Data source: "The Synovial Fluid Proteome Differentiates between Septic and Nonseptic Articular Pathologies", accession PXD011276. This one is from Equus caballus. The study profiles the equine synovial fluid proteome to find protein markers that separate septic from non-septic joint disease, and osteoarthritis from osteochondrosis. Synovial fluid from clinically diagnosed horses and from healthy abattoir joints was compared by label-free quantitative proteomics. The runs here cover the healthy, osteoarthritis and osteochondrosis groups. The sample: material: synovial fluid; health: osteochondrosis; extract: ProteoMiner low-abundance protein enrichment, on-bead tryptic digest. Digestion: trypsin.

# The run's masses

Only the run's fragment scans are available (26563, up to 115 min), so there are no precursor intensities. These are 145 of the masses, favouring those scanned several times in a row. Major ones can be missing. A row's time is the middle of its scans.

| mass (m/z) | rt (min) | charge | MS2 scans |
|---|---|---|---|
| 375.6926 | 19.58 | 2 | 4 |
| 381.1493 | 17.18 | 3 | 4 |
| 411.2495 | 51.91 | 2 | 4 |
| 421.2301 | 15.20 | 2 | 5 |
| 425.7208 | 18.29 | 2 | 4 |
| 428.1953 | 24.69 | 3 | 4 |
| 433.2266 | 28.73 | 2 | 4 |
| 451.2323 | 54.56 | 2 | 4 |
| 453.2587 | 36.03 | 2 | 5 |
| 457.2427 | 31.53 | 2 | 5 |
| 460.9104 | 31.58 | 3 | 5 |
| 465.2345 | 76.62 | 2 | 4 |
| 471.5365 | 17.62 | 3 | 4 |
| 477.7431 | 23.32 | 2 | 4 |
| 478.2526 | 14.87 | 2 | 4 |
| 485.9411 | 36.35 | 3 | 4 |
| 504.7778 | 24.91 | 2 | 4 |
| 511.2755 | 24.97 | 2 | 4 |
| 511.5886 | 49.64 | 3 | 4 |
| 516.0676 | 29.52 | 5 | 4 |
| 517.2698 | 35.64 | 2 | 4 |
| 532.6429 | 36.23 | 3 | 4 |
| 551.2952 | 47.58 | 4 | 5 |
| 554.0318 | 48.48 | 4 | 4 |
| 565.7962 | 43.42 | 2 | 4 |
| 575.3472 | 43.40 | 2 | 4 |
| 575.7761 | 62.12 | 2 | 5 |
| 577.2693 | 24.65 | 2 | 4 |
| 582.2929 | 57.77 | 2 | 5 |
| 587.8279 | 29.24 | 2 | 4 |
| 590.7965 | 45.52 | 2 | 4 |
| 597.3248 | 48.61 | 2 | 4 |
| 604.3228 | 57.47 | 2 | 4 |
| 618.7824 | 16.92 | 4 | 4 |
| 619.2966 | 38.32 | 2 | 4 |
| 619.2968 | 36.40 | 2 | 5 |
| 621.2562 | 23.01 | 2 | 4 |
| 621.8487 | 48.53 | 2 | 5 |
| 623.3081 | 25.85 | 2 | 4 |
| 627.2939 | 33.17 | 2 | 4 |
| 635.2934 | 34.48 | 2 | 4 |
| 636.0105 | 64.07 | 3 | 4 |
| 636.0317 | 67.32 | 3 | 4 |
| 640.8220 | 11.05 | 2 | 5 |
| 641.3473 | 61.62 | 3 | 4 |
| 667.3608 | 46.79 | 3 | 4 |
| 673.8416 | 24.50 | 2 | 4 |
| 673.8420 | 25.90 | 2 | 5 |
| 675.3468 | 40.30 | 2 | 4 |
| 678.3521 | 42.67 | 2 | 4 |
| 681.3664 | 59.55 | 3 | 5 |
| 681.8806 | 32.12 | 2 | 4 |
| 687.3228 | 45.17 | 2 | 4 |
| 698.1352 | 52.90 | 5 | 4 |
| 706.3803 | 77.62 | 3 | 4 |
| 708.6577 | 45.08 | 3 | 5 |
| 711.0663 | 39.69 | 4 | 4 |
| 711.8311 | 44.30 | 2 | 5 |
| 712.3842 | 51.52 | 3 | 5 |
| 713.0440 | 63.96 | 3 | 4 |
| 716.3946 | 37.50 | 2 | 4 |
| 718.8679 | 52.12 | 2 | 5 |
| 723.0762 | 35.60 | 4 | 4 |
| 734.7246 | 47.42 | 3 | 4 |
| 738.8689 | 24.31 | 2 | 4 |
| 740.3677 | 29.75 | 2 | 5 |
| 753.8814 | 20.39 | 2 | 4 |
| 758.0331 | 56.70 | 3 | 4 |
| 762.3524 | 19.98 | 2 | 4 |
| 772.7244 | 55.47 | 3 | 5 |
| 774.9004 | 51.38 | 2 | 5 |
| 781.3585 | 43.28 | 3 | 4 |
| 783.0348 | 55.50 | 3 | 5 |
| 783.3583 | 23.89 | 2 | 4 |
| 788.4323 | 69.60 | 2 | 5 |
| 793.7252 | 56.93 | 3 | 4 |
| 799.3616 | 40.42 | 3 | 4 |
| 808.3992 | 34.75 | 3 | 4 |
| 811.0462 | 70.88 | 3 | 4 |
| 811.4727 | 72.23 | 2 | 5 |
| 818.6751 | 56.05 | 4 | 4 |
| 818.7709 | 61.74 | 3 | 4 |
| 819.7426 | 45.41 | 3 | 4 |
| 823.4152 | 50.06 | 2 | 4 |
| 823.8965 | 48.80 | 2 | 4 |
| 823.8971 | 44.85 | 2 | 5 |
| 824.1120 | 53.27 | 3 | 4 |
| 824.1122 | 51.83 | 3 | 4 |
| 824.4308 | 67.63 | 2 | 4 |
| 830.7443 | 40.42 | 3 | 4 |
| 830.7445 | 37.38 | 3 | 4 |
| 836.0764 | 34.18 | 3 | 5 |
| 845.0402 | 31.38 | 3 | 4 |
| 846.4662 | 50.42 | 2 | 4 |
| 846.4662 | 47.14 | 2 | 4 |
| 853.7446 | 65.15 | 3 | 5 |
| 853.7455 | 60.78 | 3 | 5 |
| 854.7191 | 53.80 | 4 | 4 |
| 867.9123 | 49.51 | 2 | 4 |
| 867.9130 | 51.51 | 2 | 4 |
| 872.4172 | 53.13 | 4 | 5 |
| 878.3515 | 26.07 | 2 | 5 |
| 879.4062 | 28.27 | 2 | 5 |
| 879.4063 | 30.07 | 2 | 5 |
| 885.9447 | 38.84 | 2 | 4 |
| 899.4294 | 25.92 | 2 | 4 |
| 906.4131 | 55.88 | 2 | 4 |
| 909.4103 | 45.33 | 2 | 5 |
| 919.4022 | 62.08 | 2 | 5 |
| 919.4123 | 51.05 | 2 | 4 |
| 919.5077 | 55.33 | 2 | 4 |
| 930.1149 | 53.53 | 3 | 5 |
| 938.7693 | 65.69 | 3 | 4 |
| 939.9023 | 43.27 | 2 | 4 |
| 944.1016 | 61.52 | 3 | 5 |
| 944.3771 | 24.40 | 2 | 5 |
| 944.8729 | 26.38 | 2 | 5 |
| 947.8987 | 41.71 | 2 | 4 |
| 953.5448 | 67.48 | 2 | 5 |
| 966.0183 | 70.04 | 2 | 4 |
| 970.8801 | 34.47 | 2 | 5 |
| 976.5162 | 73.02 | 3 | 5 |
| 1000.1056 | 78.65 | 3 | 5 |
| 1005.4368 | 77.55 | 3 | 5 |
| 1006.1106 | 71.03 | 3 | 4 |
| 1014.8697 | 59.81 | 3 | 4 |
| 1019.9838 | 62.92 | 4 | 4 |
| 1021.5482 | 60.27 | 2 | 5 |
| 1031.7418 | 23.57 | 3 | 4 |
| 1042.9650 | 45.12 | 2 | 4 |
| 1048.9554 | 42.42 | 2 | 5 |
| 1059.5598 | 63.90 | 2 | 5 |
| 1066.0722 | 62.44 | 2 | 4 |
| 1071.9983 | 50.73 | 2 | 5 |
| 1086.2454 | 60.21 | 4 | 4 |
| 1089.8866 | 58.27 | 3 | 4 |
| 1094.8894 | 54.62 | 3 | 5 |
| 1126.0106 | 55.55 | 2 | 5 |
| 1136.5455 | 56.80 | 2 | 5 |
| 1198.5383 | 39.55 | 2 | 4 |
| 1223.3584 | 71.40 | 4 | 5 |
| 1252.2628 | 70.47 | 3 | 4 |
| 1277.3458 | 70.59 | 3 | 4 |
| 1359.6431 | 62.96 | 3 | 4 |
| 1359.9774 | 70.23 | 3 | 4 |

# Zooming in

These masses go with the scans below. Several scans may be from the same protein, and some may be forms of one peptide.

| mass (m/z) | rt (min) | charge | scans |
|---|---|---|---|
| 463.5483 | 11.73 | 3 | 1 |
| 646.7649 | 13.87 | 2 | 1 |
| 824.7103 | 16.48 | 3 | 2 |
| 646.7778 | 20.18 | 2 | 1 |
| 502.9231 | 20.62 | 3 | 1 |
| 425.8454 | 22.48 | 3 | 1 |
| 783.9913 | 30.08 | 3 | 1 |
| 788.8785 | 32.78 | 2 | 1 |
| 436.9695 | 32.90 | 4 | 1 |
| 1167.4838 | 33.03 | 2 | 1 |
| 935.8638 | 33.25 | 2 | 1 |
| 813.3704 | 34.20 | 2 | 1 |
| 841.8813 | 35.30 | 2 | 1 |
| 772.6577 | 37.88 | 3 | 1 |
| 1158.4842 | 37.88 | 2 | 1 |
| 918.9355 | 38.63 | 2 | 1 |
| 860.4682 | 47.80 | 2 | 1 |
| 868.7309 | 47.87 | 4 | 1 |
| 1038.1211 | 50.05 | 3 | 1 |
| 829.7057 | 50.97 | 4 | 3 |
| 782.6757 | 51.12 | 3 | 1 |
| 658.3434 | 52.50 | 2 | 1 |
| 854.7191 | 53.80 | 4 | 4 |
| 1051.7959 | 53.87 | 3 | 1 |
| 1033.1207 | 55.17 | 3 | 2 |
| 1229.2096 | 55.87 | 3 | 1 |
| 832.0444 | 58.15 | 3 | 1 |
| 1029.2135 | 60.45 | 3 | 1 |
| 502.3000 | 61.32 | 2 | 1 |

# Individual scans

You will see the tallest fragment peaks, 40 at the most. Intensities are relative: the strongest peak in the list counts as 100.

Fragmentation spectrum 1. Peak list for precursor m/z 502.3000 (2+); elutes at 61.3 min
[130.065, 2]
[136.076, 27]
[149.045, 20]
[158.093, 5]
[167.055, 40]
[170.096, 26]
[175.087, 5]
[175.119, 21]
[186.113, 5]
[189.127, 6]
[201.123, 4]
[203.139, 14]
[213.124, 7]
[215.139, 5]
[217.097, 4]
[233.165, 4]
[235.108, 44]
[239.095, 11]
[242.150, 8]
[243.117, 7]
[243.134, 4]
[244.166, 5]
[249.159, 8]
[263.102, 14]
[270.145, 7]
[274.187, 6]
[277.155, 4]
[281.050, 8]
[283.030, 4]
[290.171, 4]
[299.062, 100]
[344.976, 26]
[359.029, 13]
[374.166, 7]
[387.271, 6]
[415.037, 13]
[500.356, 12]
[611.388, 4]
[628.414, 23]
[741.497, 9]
Best match: DFIQLLVR (0.99)
From: 10-formyltetrahydrofolate dehydrogenase (ALDH1L1, H9H007)
Assigned peaks: [(175.12, "y1 +R"), (274.19, "y2 +V"), (387.27, "y3 +L"), (500.36, "y4 +L"), (628.41, "y5 +Q"), (741.50, "y6 +I"), (263.10, "b2 +DF"), (158.09, "y1-NH3"), (611.39, "y5-NH3"), (235.11, "a2")]

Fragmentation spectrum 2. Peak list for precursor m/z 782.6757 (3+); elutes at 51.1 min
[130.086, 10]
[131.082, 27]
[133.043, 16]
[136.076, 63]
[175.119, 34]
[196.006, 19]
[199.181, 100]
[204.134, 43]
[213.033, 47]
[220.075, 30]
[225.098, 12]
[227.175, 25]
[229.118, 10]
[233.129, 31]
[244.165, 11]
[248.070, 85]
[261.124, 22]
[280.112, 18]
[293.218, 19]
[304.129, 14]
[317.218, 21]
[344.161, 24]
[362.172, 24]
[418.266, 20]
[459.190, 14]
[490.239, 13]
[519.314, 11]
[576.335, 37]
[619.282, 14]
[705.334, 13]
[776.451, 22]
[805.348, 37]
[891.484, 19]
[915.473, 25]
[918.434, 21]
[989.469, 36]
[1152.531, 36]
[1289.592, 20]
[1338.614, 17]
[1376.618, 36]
Best match: SC[Carbamidomethyl]FDPYTVSHYAIGEEWER (0.99)
From: Fibronectin (FN1, Q28377)
Assigned peaks: [(175.12, "y1 +R"), (490.24, "y3 +WE"), (619.28, "y4 +E"), (805.35, "y6 +GE"), (918.43, "y7 +I"), (989.47, "y8 +A"), (1152.53, "y9 +Y"), (1289.59, "y10 +H"), (1376.62, "y11 +S"), (248.07, "b2 +SC[Carbamidomethyl]"), (220.08, "a2"), (344.16, "int(PYT-H2O)"), (362.17, "int(PYT)"), (133.04, "C(cam) immonium"), (136.08, "Y immonium")]

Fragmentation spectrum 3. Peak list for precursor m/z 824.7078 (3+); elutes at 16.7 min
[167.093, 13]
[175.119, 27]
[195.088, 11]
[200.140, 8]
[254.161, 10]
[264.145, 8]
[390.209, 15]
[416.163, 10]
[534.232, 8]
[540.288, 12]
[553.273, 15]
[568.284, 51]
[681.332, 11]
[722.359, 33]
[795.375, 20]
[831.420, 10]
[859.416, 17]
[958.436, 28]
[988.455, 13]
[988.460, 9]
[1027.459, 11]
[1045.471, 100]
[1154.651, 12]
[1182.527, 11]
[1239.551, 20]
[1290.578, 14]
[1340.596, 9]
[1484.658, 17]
Best match: [Carbamidomethyl]-RPGAEPGHEGSTGHSYNQYSQR (0.75)
From: Fibronectin (FN1, Q28377), if the peptide is right
Assigned peaks: [(175.12, "y1 +R"), (390.21, "y3 +SQ"), (553.27, "y4 +Y"), (681.33, "y5 +Q"), (795.38, "y6 +N"), (958.44, "y7 +Y"), (1182.53, "y9 +HS"), (1239.55, "y10 +G"), (1340.60, "y11 +T"), (1484.66, "y13 +GS"), (568.28, "b5"), (722.36, "b7 +PG"), (859.42, "b8 +H"), (988.46, "b9 +E"), (1290.58, "b13"), (540.29, "a5"), (831.42, "a8"), (167.09, "int(GH-CO)"), (195.09, "int(GH)")]

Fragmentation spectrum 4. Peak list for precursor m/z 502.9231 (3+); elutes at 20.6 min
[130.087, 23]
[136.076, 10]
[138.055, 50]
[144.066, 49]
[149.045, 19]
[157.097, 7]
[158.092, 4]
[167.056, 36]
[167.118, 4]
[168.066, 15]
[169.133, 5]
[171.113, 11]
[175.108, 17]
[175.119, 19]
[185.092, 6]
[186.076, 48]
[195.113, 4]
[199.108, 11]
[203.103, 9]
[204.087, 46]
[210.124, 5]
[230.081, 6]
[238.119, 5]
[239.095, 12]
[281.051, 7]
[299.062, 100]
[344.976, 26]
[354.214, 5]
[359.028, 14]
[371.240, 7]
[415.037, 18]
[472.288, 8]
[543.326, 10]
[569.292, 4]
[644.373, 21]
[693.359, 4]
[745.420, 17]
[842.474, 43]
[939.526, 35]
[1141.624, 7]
Best match: TTPPTTATPVR + O-linked sugar of composition HexNAc1Hex1 (+365.132 Da) (site open) (0.90)
From: Fibronectin (FN1, Q28377)
Assigned peaks: [(175.12, "y1 +R"), (371.24, "y3 +PV"), (472.29, "y4 +T"), (543.33, "y5 +A"), (644.37, "y6 +T"), (745.42, "y7 +T"), (842.47, "y8 +P"), (939.53, "y9 +P"), (203.10, "b2 +TT"), (158.09, "y1-NH3"), (354.21, "y3-NH3"), (185.09, "b2-H2O"), (175.11, "a2"), (138.06, "ox HexNAc fragment"), (144.07, "ox HexNAc fragment"), (168.07, "ox HexNAc-2H2O"), (186.08, "ox HexNAc-H2O"), (204.09, "ox HexNAc"), (1141.62, "Y0"), (167.12, "int(PP-CO)"), (171.11, "int(TP-CO)"), (195.11, "int(PP)"), (199.11, "int(TP)"), (569.29, "int(PPTTAT)")]

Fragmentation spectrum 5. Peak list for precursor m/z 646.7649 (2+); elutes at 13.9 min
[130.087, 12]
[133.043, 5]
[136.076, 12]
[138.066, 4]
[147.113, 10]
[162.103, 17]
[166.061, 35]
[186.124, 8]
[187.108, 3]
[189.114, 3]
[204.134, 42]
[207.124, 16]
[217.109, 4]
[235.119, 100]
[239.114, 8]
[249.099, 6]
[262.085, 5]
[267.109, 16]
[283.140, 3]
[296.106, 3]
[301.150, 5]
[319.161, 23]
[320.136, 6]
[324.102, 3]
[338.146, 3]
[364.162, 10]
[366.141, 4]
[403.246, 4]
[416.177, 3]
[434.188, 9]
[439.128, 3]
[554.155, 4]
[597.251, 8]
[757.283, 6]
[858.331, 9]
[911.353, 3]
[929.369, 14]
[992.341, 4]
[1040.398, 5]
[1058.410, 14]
Best match: PHEATC[Carbamidomethyl]YDDGK (0.99)
From: Fibronectin (FN1, Q28377)
Assigned peaks: [(147.11, "y1 +K"), (204.13, "y2 +G"), (319.16, "y3 +D"), (434.19, "y4 +D"), (597.25, "y5 +Y"), (757.28, "y6 +C[Carbamidomethyl]"), (858.33, "y7 +T"), (929.37, "y8 +A"), (1058.41, "y9 +E"), (235.12, "b2 +PH"), (364.16, "b3 +E"), (130.09, "y1-NH3"), (186.12, "y2-H2O"), (187.11, "y2-NH3"), (301.15, "y3-H2O"), (416.18, "y4-H2O"), (911.35, "y8-H2O"), (1040.40, "y9-H2O"), (217.11, "b2-H2O"), (207.12, "a2"), (239.11, "int(HE-CO)"), (249.10, "int(HE-H2O)"), (262.09, "int(TC[Carbamidomethyl])"), (267.11, "int(HE)"), (296.11, "int(C[Carbamidomethyl]Y-CO)"), (320.14, "int(HEA-H2O)"), (324.10, "int(C[Carbamidomethyl]Y)"), (338.15, "int(HEA)"), (439.13, "int(C[Carbamidomethyl]YD)"), (554.16, "int(C[Carbamidomethyl]YDD)"), (133.04, "C(cam) immonium"), (136.08, "Y immonium")]

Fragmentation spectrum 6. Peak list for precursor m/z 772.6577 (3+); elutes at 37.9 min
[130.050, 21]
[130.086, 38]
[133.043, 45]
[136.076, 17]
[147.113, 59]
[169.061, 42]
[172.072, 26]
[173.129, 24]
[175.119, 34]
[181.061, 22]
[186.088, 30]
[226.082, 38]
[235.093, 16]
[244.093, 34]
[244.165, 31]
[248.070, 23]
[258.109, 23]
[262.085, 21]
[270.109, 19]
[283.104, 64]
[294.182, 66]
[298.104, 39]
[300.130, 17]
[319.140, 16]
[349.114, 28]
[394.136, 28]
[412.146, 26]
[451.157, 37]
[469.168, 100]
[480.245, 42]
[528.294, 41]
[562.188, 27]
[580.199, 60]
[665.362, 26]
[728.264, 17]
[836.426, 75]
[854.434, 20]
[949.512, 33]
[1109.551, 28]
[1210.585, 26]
Best match: [Gln->pyro-Glu]-QGENGQMMSC[Carbamidomethyl]TC[Carbamidomethyl]LGNGKGEFK (0.99)
From: Fibronectin (FN1, Q28377)
Assigned peaks: [(147.11, "y1 +K"), (294.18, "y2 +F"), (480.25, "y4 +GE"), (665.36, "y6 +GK"), (836.43, "y8 +GN"), (949.51, "y9 +L"), (1109.55, "y10 +C[Carbamidomethyl]"), (1210.59, "y11 +T"), (169.06, "b2 +[Gln->pyro-Glu]-QG"), (298.10, "b3 +E"), (412.15, "b4 +N"), (469.17, "b5 +G"), (728.26, "b7 +QM"), (130.09, "y1-NH3"), (394.14, "b4-H2O"), (451.16, "b5-H2O"), (580.20, "b6-NH3"), (270.11, "a3"), (172.07, "int(NG)"), (186.09, "int(GQ)"), (226.08, "int(EN-H2O)"), (244.09, "int(EN)"), (248.07, "int(SC[Carbamidomethyl])"), (262.09, "int(C[Carbamidomethyl]T)"), (300.13, "int(NGQ)"), (133.04, "C(cam) immonium")]

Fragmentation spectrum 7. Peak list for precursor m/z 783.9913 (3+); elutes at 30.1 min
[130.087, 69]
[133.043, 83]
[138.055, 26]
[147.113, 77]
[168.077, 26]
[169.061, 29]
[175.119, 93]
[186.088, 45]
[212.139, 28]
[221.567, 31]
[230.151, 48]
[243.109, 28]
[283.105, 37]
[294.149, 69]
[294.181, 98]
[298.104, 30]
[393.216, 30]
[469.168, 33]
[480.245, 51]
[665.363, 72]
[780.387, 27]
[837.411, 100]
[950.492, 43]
Best match: QGENGQM[Oxidation]MSC[Carbamidomethyl]TC[Carbamidomethyl]LGN[Deamidated]GKGEFK (0.45) or QGENGQMM[Oxidation]SC[Carbamidomethyl]TC[Carbamidomethyl]LGN[Deamidated]GKGEFK (0.45)
From: Fibronectin (FN1, Q28377)
Assigned peaks (top candidate): [(147.11, "y1 +K"), (294.18, "y2 +F"), (480.25, "y4 +GE"), (665.36, "y6 +GK"), (780.39, "y7 +N[Deamidated]"), (837.41, "y8 +G"), (950.49, "y9 +L"), (186.09, "b2 +QG"), (130.09, "y1-NH3"), (168.08, "b2-H2O"), (169.06, "b2-NH3"), (298.10, "b3-NH3"), (469.17, "b5-NH3"), (133.04, "C(cam) immonium")]

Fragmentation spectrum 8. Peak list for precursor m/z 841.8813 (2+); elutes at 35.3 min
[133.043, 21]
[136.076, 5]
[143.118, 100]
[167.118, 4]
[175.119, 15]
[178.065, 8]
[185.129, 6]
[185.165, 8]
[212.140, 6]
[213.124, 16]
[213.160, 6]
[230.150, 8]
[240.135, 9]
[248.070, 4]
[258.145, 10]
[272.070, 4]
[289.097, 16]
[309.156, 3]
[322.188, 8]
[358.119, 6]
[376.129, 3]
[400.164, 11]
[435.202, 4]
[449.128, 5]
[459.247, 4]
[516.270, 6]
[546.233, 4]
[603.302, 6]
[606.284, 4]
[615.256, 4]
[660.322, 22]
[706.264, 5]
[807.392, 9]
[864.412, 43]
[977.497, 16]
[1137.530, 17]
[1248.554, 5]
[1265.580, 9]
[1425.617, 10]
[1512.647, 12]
Best match: [Carbamidomethyl]-LSC[Carbamidomethyl]QC[Carbamidomethyl]LGFGSGHFR (0.85)
From: Fibronectin (FN1, Q28377)
Assigned peaks: [(175.12, "y1 +R"), (322.19, "y2 +F"), (459.25, "y3 +H"), (516.27, "y4 +G"), (603.30, "y5 +S"), (660.32, "y6 +G"), (807.39, "y7 +F"), (864.41, "y8 +G"), (977.50, "y9 +L"), (1137.53, "y10 +C[Carbamidomethyl]"), (1265.58, "y11 +Q"), (1425.62, "y12 +C[Carbamidomethyl]"), (1512.65, "y13 +S"), (258.15, "b2 +[Carbamidomethyl]-LS"), (546.23, "b4 +C[Carbamidomethyl]Q"), (706.26, "b5 +C[Carbamidomethyl]"), (1248.55, "y11-NH3"), (240.14, "b2-H2O"), (400.16, "b3-H2O"), (143.12, "a1"), (230.15, "a2"), (248.07, "int(SC[Carbamidomethyl])"), (289.10, "int(C[Carbamidomethyl]Q)"), (358.12, "int(SC[Carbamidomethyl]Q-H2O)"), (376.13, "int(SC[Carbamidomethyl]Q)"), (449.13, "int(C[Carbamidomethyl]QC[Carbamidomethyl])"), (133.04, "C(cam) immonium")]

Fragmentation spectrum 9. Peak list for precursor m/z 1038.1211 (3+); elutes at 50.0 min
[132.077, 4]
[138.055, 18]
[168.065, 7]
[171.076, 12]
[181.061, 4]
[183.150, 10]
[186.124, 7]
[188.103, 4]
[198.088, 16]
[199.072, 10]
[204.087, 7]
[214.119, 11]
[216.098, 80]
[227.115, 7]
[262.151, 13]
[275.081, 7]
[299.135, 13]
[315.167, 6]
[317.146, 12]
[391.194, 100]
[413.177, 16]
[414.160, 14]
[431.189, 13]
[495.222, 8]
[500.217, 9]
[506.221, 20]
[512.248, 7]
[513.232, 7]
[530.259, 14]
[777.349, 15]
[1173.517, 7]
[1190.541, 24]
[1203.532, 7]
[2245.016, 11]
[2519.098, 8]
Best match: TNTNVNC[Carbamidomethyl]PIEC[Carbamidomethyl]FM[Oxidation]PLDVQADRDDSRE (0.90)
From: Fibronectin (FN1, Q28377)
Assigned peaks: [(391.19, "y3 +SRE"), (506.22, "y4 +D"), (777.35, "y6 +RD"), (1190.54, "y10"), (216.10, "b2 +TN"), (317.15, "b3 +T"), (431.19, "b4 +N"), (530.26, "b5 +V"), (1173.52, "y10-NH3"), (2245.02, "y19-CH4SO"), (2519.10, "y21-CH4SO"), (198.09, "b2-H2O"), (199.07, "b2-NH3"), (299.14, "b3-H2O"), (413.18, "b4-H2O"), (414.16, "b4-NH3"), (512.25, "b5-H2O"), (513.23, "b5-NH3"), (188.10, "a2"), (186.12, "int(NV-CO)"), (214.12, "int(NV)"), (275.08, "int(NC[Carbamidomethyl])"), (315.17, "int(TNV)"), (500.22, "int(C[Carbamidomethyl]PIE)")]

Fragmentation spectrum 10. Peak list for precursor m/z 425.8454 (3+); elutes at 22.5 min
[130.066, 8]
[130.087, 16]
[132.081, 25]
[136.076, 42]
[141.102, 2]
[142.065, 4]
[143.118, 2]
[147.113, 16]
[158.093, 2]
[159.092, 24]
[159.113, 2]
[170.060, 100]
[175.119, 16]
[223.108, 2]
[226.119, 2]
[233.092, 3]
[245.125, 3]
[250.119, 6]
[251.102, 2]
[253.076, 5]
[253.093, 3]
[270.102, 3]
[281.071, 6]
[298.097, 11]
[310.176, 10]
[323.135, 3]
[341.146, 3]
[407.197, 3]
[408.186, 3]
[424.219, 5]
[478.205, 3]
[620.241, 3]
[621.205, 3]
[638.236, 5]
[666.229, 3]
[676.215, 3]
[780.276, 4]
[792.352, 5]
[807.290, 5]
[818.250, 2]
Best match: WC[Carbamidomethyl]HDN[Ammonia-loss]GVNYK (0.35)
From: Fibronectin (FN1, Q28377), if the peptide is right
Assigned peaks: [(147.11, "y1 +K"), (310.18, "y2 +Y"), (424.22, "y3 +N"), (792.35, "y7"), (130.09, "y1-NH3"), (407.20, "y3-NH3"), (136.08, "Y immonium"), (159.09, "W immonium")]

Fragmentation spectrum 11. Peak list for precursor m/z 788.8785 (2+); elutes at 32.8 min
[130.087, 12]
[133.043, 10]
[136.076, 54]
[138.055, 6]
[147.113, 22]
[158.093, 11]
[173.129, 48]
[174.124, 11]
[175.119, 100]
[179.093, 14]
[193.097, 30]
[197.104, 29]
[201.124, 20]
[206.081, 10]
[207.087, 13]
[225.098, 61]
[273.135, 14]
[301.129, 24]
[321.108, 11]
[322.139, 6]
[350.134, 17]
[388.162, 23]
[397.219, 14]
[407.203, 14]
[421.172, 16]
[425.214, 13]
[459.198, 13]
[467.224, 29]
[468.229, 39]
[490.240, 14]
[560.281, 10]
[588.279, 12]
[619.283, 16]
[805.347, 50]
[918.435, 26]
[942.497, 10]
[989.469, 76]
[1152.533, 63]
Compared with scan 2, the neutral mass is about 769.26 Da lighter. Recurring here: scan 2's y1, y3, y4, y6, y7, y8 and y9.
Best match: TVSHYAIGEEWER (0.90)
From: Fibronectin (FN1, Q28377)
Assigned peaks: [(175.12, "y1 +R"), (490.24, "y3 +WE"), (619.28, "y4 +E"), (805.35, "y6 +GE"), (918.44, "y7 +I"), (989.47, "y8 +A"), (1152.53, "y9 +Y"), (201.12, "b2 +TV"), (425.21, "b4 +SH"), (588.28, "b5 +Y"), (158.09, "y1-NH3"), (407.20, "b4-H2O"), (173.13, "a2"), (397.22, "a4"), (560.28, "a5"), (197.10, "int(SH-CO)"), (207.09, "int(SH-H2O)"), (225.10, "int(SH)"), (273.14, "int(HY-CO)"), (301.13, "int(HY)"), (388.16, "int(SHY)"), (459.20, "int(SHYA)"), (136.08, "Y immonium")]

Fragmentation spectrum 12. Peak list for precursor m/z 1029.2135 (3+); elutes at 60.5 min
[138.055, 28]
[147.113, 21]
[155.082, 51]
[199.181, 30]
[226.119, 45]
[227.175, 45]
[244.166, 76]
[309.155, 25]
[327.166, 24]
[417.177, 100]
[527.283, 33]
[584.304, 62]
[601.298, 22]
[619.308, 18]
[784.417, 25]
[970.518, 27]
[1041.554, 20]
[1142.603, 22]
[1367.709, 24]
Best match: LLLPGTYTVTATAPGFDPQTASVTVGPGEPK (0.90)
From: Carboxypeptidase N catalytic chain (CPN1, F6WZA8)
Assigned peaks: [(147.11, "y1 +K"), (244.17, "y2 +P"), (527.28, "y5 +PGE"), (584.30, "y6 +G"), (784.42, "y8 +TV"), (970.52, "y10 +SV"), (1041.55, "y11 +A"), (1142.60, "y12 +T"), (1367.71, "y14 +PQ"), (227.18, "b2 +LL"), (199.18, "a2"), (155.08, "int(PG)"), (226.12, "int(PQ)"), (309.16, "int(PQT-H2O)"), (327.17, "int(PQT)"), (417.18, "int(PGFD)"), (619.31, "int(PGTYTV)")]

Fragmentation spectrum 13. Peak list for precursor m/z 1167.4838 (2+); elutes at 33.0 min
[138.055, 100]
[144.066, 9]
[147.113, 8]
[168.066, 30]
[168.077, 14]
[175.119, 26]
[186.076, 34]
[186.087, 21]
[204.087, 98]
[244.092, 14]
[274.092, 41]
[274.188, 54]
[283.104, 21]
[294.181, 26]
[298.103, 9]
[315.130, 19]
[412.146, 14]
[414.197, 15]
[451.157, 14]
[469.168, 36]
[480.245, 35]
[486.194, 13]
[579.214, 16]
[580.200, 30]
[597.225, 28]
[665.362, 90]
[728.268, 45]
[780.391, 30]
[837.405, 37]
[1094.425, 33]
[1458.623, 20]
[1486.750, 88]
Against scan 6, this peptide measures about 18.00 Da heavier. The peaks in common include scan 6's y1, y2, y4 and y6.
Best match: QGENGQMMSC[Carbamidomethyl]TC[Carbamidomethyl]LGN[Deamidated]GKGEFK (0.99)
From: Fibronectin (FN1, Q28377)
Assigned peaks: [(147.11, "y1 +K"), (294.18, "y2 +F"), (480.25, "y4 +GE"), (665.36, "y6 +GK"), (780.39, "y7 +N[Deamidated]"), (837.41, "y8 +G"), (1458.62, "y13"), (186.09, "b2 +QG"), (315.13, "b3 +E"), (486.19, "b5 +NG"), (1094.43, "b20(2+)"), (168.08, "b2-H2O"), (298.10, "b3-NH3"), (412.15, "b4-NH3"), (469.17, "b5-NH3"), (597.23, "b6-NH3"), (728.27, "b7-NH3"), (244.09, "int(EN)")]

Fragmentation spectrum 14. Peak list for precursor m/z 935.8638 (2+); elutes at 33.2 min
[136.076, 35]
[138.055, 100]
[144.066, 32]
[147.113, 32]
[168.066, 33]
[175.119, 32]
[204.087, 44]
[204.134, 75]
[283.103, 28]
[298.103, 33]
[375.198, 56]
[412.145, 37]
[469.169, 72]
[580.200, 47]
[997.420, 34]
Best match: QGENGQ[Ammonia-loss]M[Oxidation]MSC[Carbamidomethyl]TC[Carbamidomethyl]LGNGK (0.30)
From: Fibronectin (FN1, Q28377), if the peptide is right
Assigned peaks: [(147.11, "y1 +K"), (204.13, "y2 +G"), (375.20, "y4 +GN"), (298.10, "b3-NH3"), (412.15, "b4-NH3"), (469.17, "b5-NH3"), (580.20, "b6-NH3"), (283.10, "int(NGQ[Ammonia-loss])")]

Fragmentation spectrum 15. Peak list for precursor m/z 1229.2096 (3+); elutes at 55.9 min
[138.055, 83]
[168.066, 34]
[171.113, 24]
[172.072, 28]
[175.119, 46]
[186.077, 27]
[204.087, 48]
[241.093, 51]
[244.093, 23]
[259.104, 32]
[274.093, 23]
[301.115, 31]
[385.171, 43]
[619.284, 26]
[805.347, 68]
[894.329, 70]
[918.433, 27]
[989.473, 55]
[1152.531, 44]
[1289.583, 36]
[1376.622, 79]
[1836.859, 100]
Compared with scan 2, the neutral mass is about 1339.60 Da heavier. Recurring here: scan 2's y1, y4, y6, y7, y8, y9, y10 and y11.
Best match: GNSVDQGLGQPTADSC[Carbamidomethyl]FDPYTVSHYAIGEEWER (0.90)
From: Fibronectin (FN1, Q28377)
Assigned peaks: [(175.12, "y1 +R"), (619.28, "y4 +EWE"), (805.35, "y6 +GE"), (918.43, "y7 +I"), (989.47, "y8 +A"), (1152.53, "y9 +Y"), (1289.58, "y10 +H"), (1376.62, "y11 +S"), (1836.86, "y15"), (172.07, "b2 +GN"), (259.10, "b3 +S"), (241.09, "b3-H2O"), (171.11, "int(GL)"), (244.09, "int(DQ)"), (301.12, "int(DQG)"), (385.17, "int(PTAD)")]

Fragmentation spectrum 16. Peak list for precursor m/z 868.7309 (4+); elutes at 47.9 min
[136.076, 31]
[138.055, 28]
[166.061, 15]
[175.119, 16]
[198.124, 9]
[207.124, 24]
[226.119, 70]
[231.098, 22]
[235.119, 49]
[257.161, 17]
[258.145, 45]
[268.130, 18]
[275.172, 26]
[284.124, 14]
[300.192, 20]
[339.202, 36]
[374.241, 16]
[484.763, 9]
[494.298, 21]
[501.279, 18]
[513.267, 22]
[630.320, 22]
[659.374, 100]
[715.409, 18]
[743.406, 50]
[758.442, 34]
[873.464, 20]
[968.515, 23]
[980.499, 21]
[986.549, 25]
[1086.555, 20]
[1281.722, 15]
Best match: RKTDELPQLVTLPHPNLHGPEILDVPSTVQK (0.90)
From: Fibronectin (FN1, Q28377)
Assigned peaks: [(275.17, "y2 +QK"), (374.24, "y3 +V"), (659.37, "y6 +PST"), (758.44, "y7 +V"), (873.46, "y8 +D"), (986.55, "y9 +L"), (501.28, "b4"), (630.32, "b5 +E"), (743.41, "b6 +L"), (968.52, "b8 +PQ"), (484.76, "b8(2+)"), (1281.72, "b11 +LVT"), (257.16, "y2-H2O"), (258.15, "y2-NH3"), (715.41, "a6"), (198.12, "int(PQ-CO)"), (207.12, "int(PH-CO)"), (226.12, "int(PQ)"), (235.12, "int(PH)"), (284.12, "int(GPE)"), (339.20, "int(LPQ)"), (513.27, "int(PSTVQ)")]

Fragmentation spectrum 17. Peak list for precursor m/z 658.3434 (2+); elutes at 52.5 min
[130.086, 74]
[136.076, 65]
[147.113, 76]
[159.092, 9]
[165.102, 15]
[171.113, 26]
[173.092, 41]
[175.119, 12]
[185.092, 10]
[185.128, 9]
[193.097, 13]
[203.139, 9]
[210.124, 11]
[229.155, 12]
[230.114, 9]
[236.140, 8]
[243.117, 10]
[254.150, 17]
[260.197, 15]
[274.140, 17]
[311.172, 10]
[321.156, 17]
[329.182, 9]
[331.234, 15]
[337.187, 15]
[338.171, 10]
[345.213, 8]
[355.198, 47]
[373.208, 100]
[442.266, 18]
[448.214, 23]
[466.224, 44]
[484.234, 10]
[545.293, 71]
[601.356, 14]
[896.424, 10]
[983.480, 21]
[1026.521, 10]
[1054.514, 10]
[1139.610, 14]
Best match: GATYNIIVEALK and an aluminium ion in place of three protons (+23.958 Da), position not fixed by the fragments (0.40)
From: Fibronectin (FN1, Q28377), if the peptide is right
Assigned peaks: [(147.11, "y1 +K"), (260.20, "y2 +L"), (331.23, "y3 +A"), (484.23, "y4 +E[Cation:Al]"), (230.11, "b3 +GAT"), (130.09, "y1-NH3"), (466.22, "y4-H2O"), (136.08, "Y immonium")]

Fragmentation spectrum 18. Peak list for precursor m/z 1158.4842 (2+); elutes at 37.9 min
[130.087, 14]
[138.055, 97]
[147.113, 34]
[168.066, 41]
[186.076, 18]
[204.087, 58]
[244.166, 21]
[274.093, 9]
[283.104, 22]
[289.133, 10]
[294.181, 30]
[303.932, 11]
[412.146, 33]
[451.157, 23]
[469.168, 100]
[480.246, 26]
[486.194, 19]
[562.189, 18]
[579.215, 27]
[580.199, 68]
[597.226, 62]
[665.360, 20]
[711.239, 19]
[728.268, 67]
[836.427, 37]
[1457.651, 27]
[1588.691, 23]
Same neutral mass as scan 6, in a different charge state and at about the same time. The peaks in common include that scan's b4, b5, b7, y1, y2, y4, y6 and y8.
Best match: [Gln->pyro-Glu]-QGENGQMMSC[Carbamidomethyl]TC[Carbamidomethyl]LGNGKGEFK (0.99)
From: Fibronectin (FN1, Q28377)
Assigned peaks: [(147.11, "y1 +K"), (294.18, "y2 +F"), (480.25, "y4 +GE"), (665.36, "y6 +GK"), (836.43, "y8 +GN"), (1457.65, "y13"), (1588.69, "y14 +M"), (412.15, "b4"), (469.17, "b5 +G"), (597.23, "b6 +Q"), (728.27, "b7 +M"), (130.09, "y1-NH3"), (451.16, "b5-H2O"), (579.22, "b6-H2O"), (580.20, "b6-NH3"), (711.24, "b7-NH3")]

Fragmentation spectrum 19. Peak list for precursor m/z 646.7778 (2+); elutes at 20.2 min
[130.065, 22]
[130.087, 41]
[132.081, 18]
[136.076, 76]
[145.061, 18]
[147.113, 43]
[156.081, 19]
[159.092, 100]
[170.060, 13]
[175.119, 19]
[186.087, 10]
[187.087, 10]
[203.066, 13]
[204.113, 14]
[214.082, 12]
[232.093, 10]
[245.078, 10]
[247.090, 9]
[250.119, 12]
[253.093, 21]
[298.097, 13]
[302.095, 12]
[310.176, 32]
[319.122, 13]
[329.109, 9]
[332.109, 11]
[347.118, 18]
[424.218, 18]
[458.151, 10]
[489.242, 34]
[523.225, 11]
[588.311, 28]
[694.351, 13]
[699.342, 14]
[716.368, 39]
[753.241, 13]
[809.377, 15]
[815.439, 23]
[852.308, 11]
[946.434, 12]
Best match: WC[Carbamidomethyl]HDNGVNYK (0.99)
From: Fibronectin (FN1, Q28377)
Assigned peaks: [(147.11, "y1 +K"), (310.18, "y2 +Y"), (424.22, "y3 +N"), (694.35, "y6 +NGV"), (809.38, "y7 +D"), (946.43, "y8 +H"), (347.12, "b2 +WC[Carbamidomethyl]"), (130.09, "y1-NH3"), (329.11, "b2-H2O"), (753.24, "b6-NH3"), (852.31, "b7-NH3"), (319.12, "a2"), (253.09, "int(HD)"), (298.10, "int(C[Carbamidomethyl]H)"), (136.08, "Y immonium"), (159.09, "W immonium")]
Likely also present: SGSDEVQVGQER, 2+, precursor 645.80. Ions: b2 145.06, y1 175.12, b3 232.09, y4 489.24, y5 588.31, y6 716.37, y7 815.44

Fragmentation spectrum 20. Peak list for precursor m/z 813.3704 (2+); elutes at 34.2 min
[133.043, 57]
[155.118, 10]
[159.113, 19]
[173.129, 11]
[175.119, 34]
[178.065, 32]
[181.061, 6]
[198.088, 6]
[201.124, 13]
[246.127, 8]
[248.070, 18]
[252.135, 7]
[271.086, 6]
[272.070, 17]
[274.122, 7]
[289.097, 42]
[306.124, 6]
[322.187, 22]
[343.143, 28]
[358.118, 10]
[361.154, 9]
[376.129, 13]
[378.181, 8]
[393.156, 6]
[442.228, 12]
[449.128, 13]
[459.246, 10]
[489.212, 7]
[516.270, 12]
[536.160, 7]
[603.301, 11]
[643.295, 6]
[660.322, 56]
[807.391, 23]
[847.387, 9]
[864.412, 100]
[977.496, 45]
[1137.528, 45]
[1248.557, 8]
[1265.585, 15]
Compared with scan 8, the neutral mass is about 57.02 Da lighter. The peaks in common include that scan's y4, y5, y6, y7, y8, y9, y10 and y11. Moved by the same mass: scan 8's b2 to 201.12, b4 to 489.21.
Best match: LSC[Carbamidomethyl]QC[Carbamidomethyl]LGFGSGHFR (0.99)
From: Fibronectin (FN1, Q28377)
Assigned peaks: [(175.12, "y1 +R"), (322.19, "y2 +F"), (459.25, "y3 +H"), (516.27, "y4 +G"), (603.30, "y5 +S"), (660.32, "y6 +G"), (807.39, "y7 +F"), (864.41, "y8 +G"), (977.50, "y9 +L"), (1137.53, "y10 +C[Carbamidomethyl]"), (1265.59, "y11 +Q"), (201.12, "b2 +LS"), (361.15, "b3 +C[Carbamidomethyl]"), (489.21, "b4 +Q"), (643.30, "y6-NH3"), (847.39, "y8-NH3"), (1248.56, "y11-NH3"), (343.14, "b3-H2O"), (173.13, "a2"), (246.13, "int(C[Carbamidomethyl]L-CO)"), (248.07, "int(SC[Carbamidomethyl])"), (274.12, "int(C[Carbamidomethyl]L)"), (289.10, "int(C[Carbamidomethyl]Q)"), (358.12, "int(SC[Carbamidomethyl]Q-H2O)"), (376.13, "int(SC[Carbamidomethyl]Q)"), (449.13, "int(C[Carbamidomethyl]QC[Carbamidomethyl])"), (536.16, "int(SC[Carbamidomethyl]QC[Carbamidomethyl])"), (133.04, "C(cam) immonium")]

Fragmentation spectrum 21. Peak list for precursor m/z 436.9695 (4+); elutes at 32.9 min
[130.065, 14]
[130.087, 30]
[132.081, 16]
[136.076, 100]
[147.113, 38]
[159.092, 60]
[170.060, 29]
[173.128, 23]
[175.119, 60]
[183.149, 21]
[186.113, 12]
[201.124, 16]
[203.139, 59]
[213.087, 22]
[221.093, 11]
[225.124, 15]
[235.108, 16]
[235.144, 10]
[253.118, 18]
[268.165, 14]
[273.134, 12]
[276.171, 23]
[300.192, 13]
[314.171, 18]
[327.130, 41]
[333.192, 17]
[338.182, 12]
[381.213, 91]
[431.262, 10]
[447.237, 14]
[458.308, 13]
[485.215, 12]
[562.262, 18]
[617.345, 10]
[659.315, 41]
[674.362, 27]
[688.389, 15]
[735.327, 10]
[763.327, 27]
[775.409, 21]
Best match: YGGPNHHLPLPDNWK (0.99)
From: Carboxypeptidase N catalytic chain (CPN1, F6WZA8)
Assigned peaks: [(147.11, "y1 +K"), (333.19, "y2 +W"), (447.24, "y3 +N"), (562.26, "y4 +D"), (659.32, "y5 +P"), (221.09, "b2 +YG"), (763.33, "b7"), (130.09, "y1-NH3"), (735.33, "a7"), (327.13, "int(PDN)"), (136.08, "Y immonium"), (159.09, "W immonium")]

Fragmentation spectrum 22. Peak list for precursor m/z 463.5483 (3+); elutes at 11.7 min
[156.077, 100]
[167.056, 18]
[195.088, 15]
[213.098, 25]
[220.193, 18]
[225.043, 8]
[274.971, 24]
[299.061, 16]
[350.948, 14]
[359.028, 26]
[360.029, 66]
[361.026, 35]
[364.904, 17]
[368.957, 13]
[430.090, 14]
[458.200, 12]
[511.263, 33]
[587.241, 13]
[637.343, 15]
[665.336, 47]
Best match: RPGAEPGHEGSTGH (0.90)
From: Fibronectin (FN1, Q28377)
Assigned peaks: [(156.08, "y1 +H"), (213.10, "y2 +G"), (458.20, "y5 +GST"), (587.24, "y6 +E"), (511.26, "b5"), (665.34, "b7 +PG"), (195.09, "y2-H2O"), (637.34, "a7")]

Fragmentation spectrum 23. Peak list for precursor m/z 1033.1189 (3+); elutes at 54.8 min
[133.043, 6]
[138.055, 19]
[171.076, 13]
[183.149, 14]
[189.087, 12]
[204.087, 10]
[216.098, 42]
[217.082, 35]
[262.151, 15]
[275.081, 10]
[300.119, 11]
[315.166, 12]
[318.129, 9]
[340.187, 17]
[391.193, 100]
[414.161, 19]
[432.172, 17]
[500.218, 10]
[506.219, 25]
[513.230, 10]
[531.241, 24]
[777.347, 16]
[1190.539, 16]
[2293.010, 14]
Compared with scan 9, this peptide measures about 15.01 Da lighter. The peaks in common include scan 9's y3, y4, y6 and y10.
Best match: TN[Deamidated]TNVNC[Carbamidomethyl]PIEC[Carbamidomethyl]FMPLDVQADRDDSRE (0.85)
From: Fibronectin (FN1, Q28377)
Assigned peaks: [(391.19, "y3 +SRE"), (506.22, "y4 +D"), (777.35, "y6 +RD"), (1190.54, "y10"), (2293.01, "y19"), (217.08, "b2 +TN[Deamidated]"), (318.13, "b3 +T"), (432.17, "b4 +N"), (531.24, "b5 +V"), (300.12, "b3-H2O"), (414.16, "b4-H2O"), (513.23, "b5-H2O"), (189.09, "a2"), (216.10, "int(TN)"), (275.08, "int(NC[Carbamidomethyl])"), (315.17, "int(TNV)"), (340.19, "int(PIE)"), (500.22, "int(C[Carbamidomethyl]PIE)"), (133.04, "C(cam) immonium")]

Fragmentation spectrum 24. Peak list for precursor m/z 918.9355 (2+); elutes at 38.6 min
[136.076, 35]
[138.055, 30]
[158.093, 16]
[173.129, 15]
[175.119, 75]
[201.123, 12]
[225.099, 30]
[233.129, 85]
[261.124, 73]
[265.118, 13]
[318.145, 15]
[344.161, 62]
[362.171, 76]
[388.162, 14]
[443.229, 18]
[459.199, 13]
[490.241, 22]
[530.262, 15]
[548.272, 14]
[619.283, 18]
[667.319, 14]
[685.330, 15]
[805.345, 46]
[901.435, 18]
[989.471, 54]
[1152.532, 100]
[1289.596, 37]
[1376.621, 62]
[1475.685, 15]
Relative to scan 11, the neutral mass is about 260.11 Da heavier. Shared peaks include that scan's y1, y3, y4, y6, y8 and y9. Moved by the same mass: that scan's b4 to 685.33 (b6 here).
Best match: PYTVSHYAIGEEWER (0.99)
From: Fibronectin (FN1, Q28377)
Assigned peaks: [(175.12, "y1 +R"), (490.24, "y3 +WE"), (619.28, "y4 +E"), (805.35, "y6 +GE"), (989.47, "y8 +AI"), (1152.53, "y9 +Y"), (1289.60, "y10 +H"), (1376.62, "y11 +S"), (1475.69, "y12 +V"), (261.12, "b2 +PY"), (362.17, "b3 +T"), (548.27, "b5 +VS"), (685.33, "b6 +H"), (158.09, "y1-NH3"), (344.16, "b3-H2O"), (443.23, "b4-H2O"), (530.26, "b5-H2O"), (667.32, "b6-H2O"), (233.13, "a2"), (173.13, "int(TV-CO)"), (201.12, "int(TV)"), (225.10, "int(SH)"), (265.12, "int(YT)"), (388.16, "int(SHY)"), (459.20, "int(SHYA)"), (136.08, "Y immonium")]

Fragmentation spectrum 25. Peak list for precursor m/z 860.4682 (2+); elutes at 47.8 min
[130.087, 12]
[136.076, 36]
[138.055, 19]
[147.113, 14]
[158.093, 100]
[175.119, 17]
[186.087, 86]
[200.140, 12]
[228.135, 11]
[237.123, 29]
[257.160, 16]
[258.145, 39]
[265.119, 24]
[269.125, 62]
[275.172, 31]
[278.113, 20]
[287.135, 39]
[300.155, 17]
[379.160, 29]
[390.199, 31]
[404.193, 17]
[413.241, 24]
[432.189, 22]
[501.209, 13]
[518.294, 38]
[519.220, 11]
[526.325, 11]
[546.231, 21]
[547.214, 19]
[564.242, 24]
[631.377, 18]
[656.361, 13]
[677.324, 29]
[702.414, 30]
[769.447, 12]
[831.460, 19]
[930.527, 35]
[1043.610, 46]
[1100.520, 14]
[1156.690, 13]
Best match: [Carbamidomethyl]-GATYNIIVEALKDQK (0.70)
From: Fibronectin (FN1, Q28377), if the peptide is right
Assigned peaks: [(147.11, "y1 +K"), (275.17, "y2 +Q"), (390.20, "y3 +D"), (518.29, "y4 +K"), (631.38, "y5 +L"), (702.41, "y6 +A"), (831.46, "y7 +E"), (930.53, "y8 +V"), (1043.61, "y9 +I"), (1156.69, "y10 +I"), (186.09, "b2 +[Carbamidomethyl]-GA"), (287.14, "b3 +T"), (564.24, "b5 +YN"), (677.32, "b6 +I"), (130.09, "y1-NH3"), (257.16, "y2-H2O"), (258.15, "y2-NH3"), (269.13, "b3-H2O"), (432.19, "b4-H2O"), (546.23, "b5-H2O"), (547.21, "b5-NH3"), (158.09, "a2"), (200.14, "int(NI-CO)"), (228.14, "int(NI)"), (237.12, "int(TY-CO)"), (265.12, "int(TY)"), (278.11, "int(YN)"), (300.16, "int(VEA)"), (379.16, "int(TYN)"), (413.24, "int(IVEA)"), (136.08, "Y immonium")]

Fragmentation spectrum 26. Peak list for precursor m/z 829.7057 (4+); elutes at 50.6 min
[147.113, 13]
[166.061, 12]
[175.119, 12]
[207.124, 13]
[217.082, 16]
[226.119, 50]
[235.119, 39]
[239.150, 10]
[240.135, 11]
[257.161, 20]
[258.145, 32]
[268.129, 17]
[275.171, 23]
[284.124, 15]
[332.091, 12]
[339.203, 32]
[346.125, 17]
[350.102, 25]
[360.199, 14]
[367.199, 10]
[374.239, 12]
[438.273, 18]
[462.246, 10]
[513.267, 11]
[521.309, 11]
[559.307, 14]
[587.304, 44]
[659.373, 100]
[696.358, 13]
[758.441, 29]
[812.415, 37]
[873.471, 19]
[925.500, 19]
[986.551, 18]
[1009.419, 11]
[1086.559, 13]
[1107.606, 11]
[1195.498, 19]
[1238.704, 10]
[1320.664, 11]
Against scan 16, the neutral mass is about 156.10 Da lighter. Recurring here: that scan's y2, y3, y6, y7, y8 and y9. Moved by the same mass: scan 16's b6 to 587.30 (b5 here), b8 to 812.42 (b7 here).
Best match: KTDELPQLVTLPHPNLHGPEILDVPSTVQK (0.90)
From: Fibronectin (FN1, Q28377)
Assigned peaks: [(147.11, "y1 +K"), (275.17, "y2 +Q"), (374.24, "y3 +V"), (659.37, "y6 +PST"), (758.44, "y7 +V"), (873.47, "y8 +D"), (986.55, "y9 +L"), (587.30, "b5"), (812.42, "b7 +PQ"), (925.50, "b8 +L"), (1238.70, "b11 +VTL"), (257.16, "y2-H2O"), (258.15, "y2-NH3"), (1107.61, "b10-H2O"), (559.31, "a5"), (207.12, "int(PH-CO)"), (217.08, "int(TD)"), (226.12, "int(PQ)"), (235.12, "int(PH)"), (284.12, "int(GPE)"), (339.20, "int(LPQ)"), (346.13, "int(TDE)"), (438.27, "int(PQLV)"), (462.25, "int(HPNL)"), (513.27, "int(PSTVQ)"), (696.36, "int(PHPNLH)")]
Likely also present: DSM[Oxidation]IWDC[Carbamidomethyl]TC[Carbamidomethyl]IGAGR, 2+, precursor 829.34. Ions: y1 175.12, b3 350.10, y4 360.20, y9 1009.42, y10 1195.50

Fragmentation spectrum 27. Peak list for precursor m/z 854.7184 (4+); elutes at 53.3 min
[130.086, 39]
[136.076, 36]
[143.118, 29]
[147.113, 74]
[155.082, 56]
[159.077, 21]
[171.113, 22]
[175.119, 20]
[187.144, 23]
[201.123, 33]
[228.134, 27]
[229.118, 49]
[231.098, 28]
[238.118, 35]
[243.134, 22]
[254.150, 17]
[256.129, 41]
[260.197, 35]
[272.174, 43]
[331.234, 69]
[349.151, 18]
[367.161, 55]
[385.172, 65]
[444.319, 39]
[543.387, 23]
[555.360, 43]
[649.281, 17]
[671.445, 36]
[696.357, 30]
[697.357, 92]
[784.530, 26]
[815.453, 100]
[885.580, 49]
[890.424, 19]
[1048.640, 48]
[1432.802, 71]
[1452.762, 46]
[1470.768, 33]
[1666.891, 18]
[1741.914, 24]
Best match: EVVPRPHPGVTEATITGLEPGTEYTIQVIAIK (0.90)
From: Fibronectin (FN1, Q28377)
Assigned peaks: [(147.11, "y1 +K"), (260.20, "y2 +I"), (331.23, "y3 +A"), (444.32, "y4 +I"), (543.39, "y5 +V"), (671.45, "y6 +Q"), (784.53, "y7 +I"), (885.58, "y8 +T"), (1048.64, "y9 +Y"), (1432.80, "y13"), (229.12, "b2 +EV"), (815.45, "b7"), (1470.77, "b14"), (1741.91, "b17 +ITG"), (130.09, "y1-NH3"), (1452.76, "b14-H2O"), (1666.89, "b16-H2O"), (201.12, "a2"), (143.12, "int(GL-CO)"), (155.08, "int(PG)"), (159.08, "int(TG)"), (171.11, "int(GL)"), (228.13, "int(QV)"), (231.10, "int(TE)"), (238.12, "int(PGT-H2O)"), (243.13, "int(LE)"), (254.15, "int(PGV)"), (256.13, "int(PGT)"), (385.17, "int(EPGT)"), (649.28, "int(PGTEYT)"), (136.08, "Y immonium")]

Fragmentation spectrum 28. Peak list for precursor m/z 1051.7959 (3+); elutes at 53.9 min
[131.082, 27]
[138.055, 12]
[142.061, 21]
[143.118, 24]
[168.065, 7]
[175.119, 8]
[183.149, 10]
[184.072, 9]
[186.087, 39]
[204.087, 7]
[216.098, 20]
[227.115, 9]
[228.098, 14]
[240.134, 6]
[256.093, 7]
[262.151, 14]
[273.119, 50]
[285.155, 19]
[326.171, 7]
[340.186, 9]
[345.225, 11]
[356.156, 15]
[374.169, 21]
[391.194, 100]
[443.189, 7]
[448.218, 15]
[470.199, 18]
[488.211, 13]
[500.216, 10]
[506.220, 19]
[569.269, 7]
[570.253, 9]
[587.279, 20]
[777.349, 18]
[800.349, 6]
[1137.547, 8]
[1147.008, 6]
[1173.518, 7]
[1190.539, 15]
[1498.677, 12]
Best match: [Carbamidomethyl]-TNTNVNC[Carbamidomethyl]PIEC[Carbamidomethyl]FMPLDVQADRDDSRE (0.40)
From: Fibronectin (FN1, Q28377), if the peptide is right
Assigned peaks: [(391.19, "y3 +SRE"), (506.22, "y4 +D"), (777.35, "y6 +RD"), (1190.54, "y10"), (1147.01, "y19(2+)"), (273.12, "b2 +[Carbamidomethyl]-TN"), (374.17, "b3 +T"), (488.21, "b4 +N"), (587.28, "b5 +V"), (1173.52, "y10-NH3"), (1498.68, "y13-NH3"), (256.09, "b2-NH3"), (356.16, "b3-H2O"), (470.20, "b4-H2O"), (569.27, "b5-H2O"), (570.25, "b5-NH3"), (131.08, "a1"), (216.10, "int(NT)"), (326.17, "int(PLD)"), (340.19, "int(PIE)"), (500.22, "int(C[Carbamidomethyl]PIE)")]

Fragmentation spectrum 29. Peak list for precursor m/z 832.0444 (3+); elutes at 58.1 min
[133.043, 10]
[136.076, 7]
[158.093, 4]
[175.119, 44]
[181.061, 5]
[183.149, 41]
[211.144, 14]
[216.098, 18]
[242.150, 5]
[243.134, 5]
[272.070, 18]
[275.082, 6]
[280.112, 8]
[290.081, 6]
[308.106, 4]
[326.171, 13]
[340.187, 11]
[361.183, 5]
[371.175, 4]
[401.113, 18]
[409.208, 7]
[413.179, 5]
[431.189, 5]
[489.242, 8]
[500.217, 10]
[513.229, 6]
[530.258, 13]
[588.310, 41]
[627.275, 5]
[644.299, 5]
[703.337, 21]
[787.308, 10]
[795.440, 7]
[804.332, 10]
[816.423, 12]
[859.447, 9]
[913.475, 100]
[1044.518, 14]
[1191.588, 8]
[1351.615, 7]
Compared with scan 9, the neutral mass is about 618.23 Da lighter. Recurring here: that scan's b2, b4 and b5.
Best match: TNTNVNC[Carbamidomethyl]PIEC[Carbamidomethyl]FMPLDVQADR (0.99)
From: Fibronectin (FN1, Q28377)
Assigned peaks: [(175.12, "y1 +R"), (361.18, "y3 +AD"), (489.24, "y4 +Q"), (588.31, "y5 +V"), (703.34, "y6 +D"), (816.42, "y7 +L"), (913.48, "y8 +P"), (1044.52, "y9 +M"), (1191.59, "y10 +F"), (1351.62, "y11 +C[Carbamidomethyl]"), (216.10, "b2 +TN"), (431.19, "b4 +TN"), (530.26, "b5 +V"), (644.30, "b6 +N"), (804.33, "b7 +C[Carbamidomethyl]"), (158.09, "y1-NH3"), (413.18, "b4-H2O"), (513.23, "b5-NH3"), (627.28, "b6-NH3"), (787.31, "b7-NH3"), (183.15, "int(PI-CO)"), (211.14, "int(PI)"), (243.13, "int(IE)"), (272.07, "int(EC[Carbamidomethyl]-H2O)"), (275.08, "int(NC[Carbamidomethyl])"), (280.11, "int(C[Carbamidomethyl]F-CO)"), (290.08, "int(EC[Carbamidomethyl])"), (308.11, "int(C[Carbamidomethyl]F)"), (326.17, "int(PLD)"), (340.19, "int(PIE)"), (371.18, "int(C[Carbamidomethyl]PI)"), (500.22, "int(C[Carbamidomethyl]PIE)"), (133.04, "C(cam) immonium")]

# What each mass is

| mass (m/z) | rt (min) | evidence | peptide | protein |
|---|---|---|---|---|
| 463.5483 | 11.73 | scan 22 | RPGAEPGHEGSTGH | FN1 |
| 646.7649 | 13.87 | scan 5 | PHEATC[Carbamidomethyl]YDDGK | FN1 |
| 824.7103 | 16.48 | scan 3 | [Carbamidomethyl]-RPGAEPGHEGSTGHSYNQYSQR (uncertain) | FN1, if the peptide is right |
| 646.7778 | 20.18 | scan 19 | WC[Carbamidomethyl]HDNGVNYK | FN1 |
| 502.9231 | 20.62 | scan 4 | TTPPTTATPVR with O-linked sugar of composition HexNAc1Hex1 (+365.132 Da) (unlocalised) | FN1 |
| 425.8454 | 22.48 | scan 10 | WC[Carbamidomethyl]HDN[Ammonia-loss]GVNYK (only a guess) | FN1, if the peptide is right |
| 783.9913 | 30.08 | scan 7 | QGENGQM[Oxidation]MSC[Carbamidomethyl]TC[Carbamidomethyl]LGN[Deamidated]GKGEFK (site uncertain) | FN1 |
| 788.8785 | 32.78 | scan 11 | TVSHYAIGEEWER | FN1 |
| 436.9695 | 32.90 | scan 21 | YGGPNHHLPLPDNWK | CPN1 |
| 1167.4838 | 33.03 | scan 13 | QGENGQMMSC[Carbamidomethyl]TC[Carbamidomethyl]LGN[Deamidated]GKGEFK | FN1 |
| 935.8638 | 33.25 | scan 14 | QGENGQ[Ammonia-loss]M[Oxidation]MSC[Carbamidomethyl]TC[Carbamidomethyl]LGNGK (only a guess) | FN1, if the peptide is right |
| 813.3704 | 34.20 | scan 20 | LSC[Carbamidomethyl]QC[Carbamidomethyl]LGFGSGHFR | FN1 |
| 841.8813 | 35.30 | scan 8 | [Carbamidomethyl]-LSC[Carbamidomethyl]QC[Carbamidomethyl]LGFGSGHFR | FN1 |
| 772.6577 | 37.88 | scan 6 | [Gln->pyro-Glu]-QGENGQMMSC[Carbamidomethyl]TC[Carbamidomethyl]LGNGKGEFK | FN1 |
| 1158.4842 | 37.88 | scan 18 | [Gln->pyro-Glu]-QGENGQMMSC[Carbamidomethyl]TC[Carbamidomethyl]LGNGKGEFK | FN1 |
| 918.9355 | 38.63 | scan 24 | PYTVSHYAIGEEWER | FN1 |
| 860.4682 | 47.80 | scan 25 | [Carbamidomethyl]-GATYNIIVEALKDQK (uncertain) | FN1, if the peptide is right |
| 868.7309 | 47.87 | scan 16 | RKTDELPQLVTLPHPNLHGPEILDVPSTVQK | FN1 |
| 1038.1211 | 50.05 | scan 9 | TNTNVNC[Carbamidomethyl]PIEC[Carbamidomethyl]FM[Oxidation]PLDVQADRDDSRE | FN1 |
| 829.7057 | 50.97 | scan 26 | KTDELPQLVTLPHPNLHGPEILDVPSTVQK | FN1 |
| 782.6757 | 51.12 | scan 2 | SC[Carbamidomethyl]FDPYTVSHYAIGEEWER | FN1 |
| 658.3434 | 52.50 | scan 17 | GATYNIIVEALK + an aluminium ion in place of three protons (+23.958 Da) (site open) (only a guess) | FN1, if the peptide is right |
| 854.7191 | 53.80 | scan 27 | EVVPRPHPGVTEATITGLEPGTEYTIQVIAIK | FN1 |
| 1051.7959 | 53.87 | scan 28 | [Carbamidomethyl]-TNTNVNC[Carbamidomethyl]PIEC[Carbamidomethyl]FMPLDVQADRDDSRE (only a guess) | FN1, if the peptide is right |
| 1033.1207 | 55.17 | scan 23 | TN[Deamidated]TNVNC[Carbamidomethyl]PIEC[Carbamidomethyl]FMPLDVQADRDDSRE | FN1 |
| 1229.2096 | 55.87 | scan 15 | GNSVDQGLGQPTADSC[Carbamidomethyl]FDPYTVSHYAIGEEWER | FN1 |
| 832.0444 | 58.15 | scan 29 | TNTNVNC[Carbamidomethyl]PIEC[Carbamidomethyl]FMPLDVQADR | FN1 |
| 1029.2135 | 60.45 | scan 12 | LLLPGTYTVTATAPGFDPQTASVTVGPGEPK | CPN1 |
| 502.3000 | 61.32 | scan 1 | DFIQLLVR | ALDH1L1 |

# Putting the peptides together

- Scans 2, 4, 5, 6, 7, 8, 9, 11, 13, 15, 16, 18, 19, 20, 22, 23, 24, 26, 27 and 29: 15 peptides of Fibronectin (FN1, Q28377). These scans cover residues 2037-2068, 2080-2110, 2151-2161, 2282-2314, 2322-2335, 2341-2350, 2358-2378, 2381-2391, 2426-2439 and 2452-2477 of its 2477 residues. Scans 3, 10, 14, 17, 25 and 28 may belong here too.
- Scans 12 and 21: 2 peptides of Carboxypeptidase N catalytic chain (CPN1, F6WZA8). These scans cover residues 176-190 and 379-409 of its 462 residues.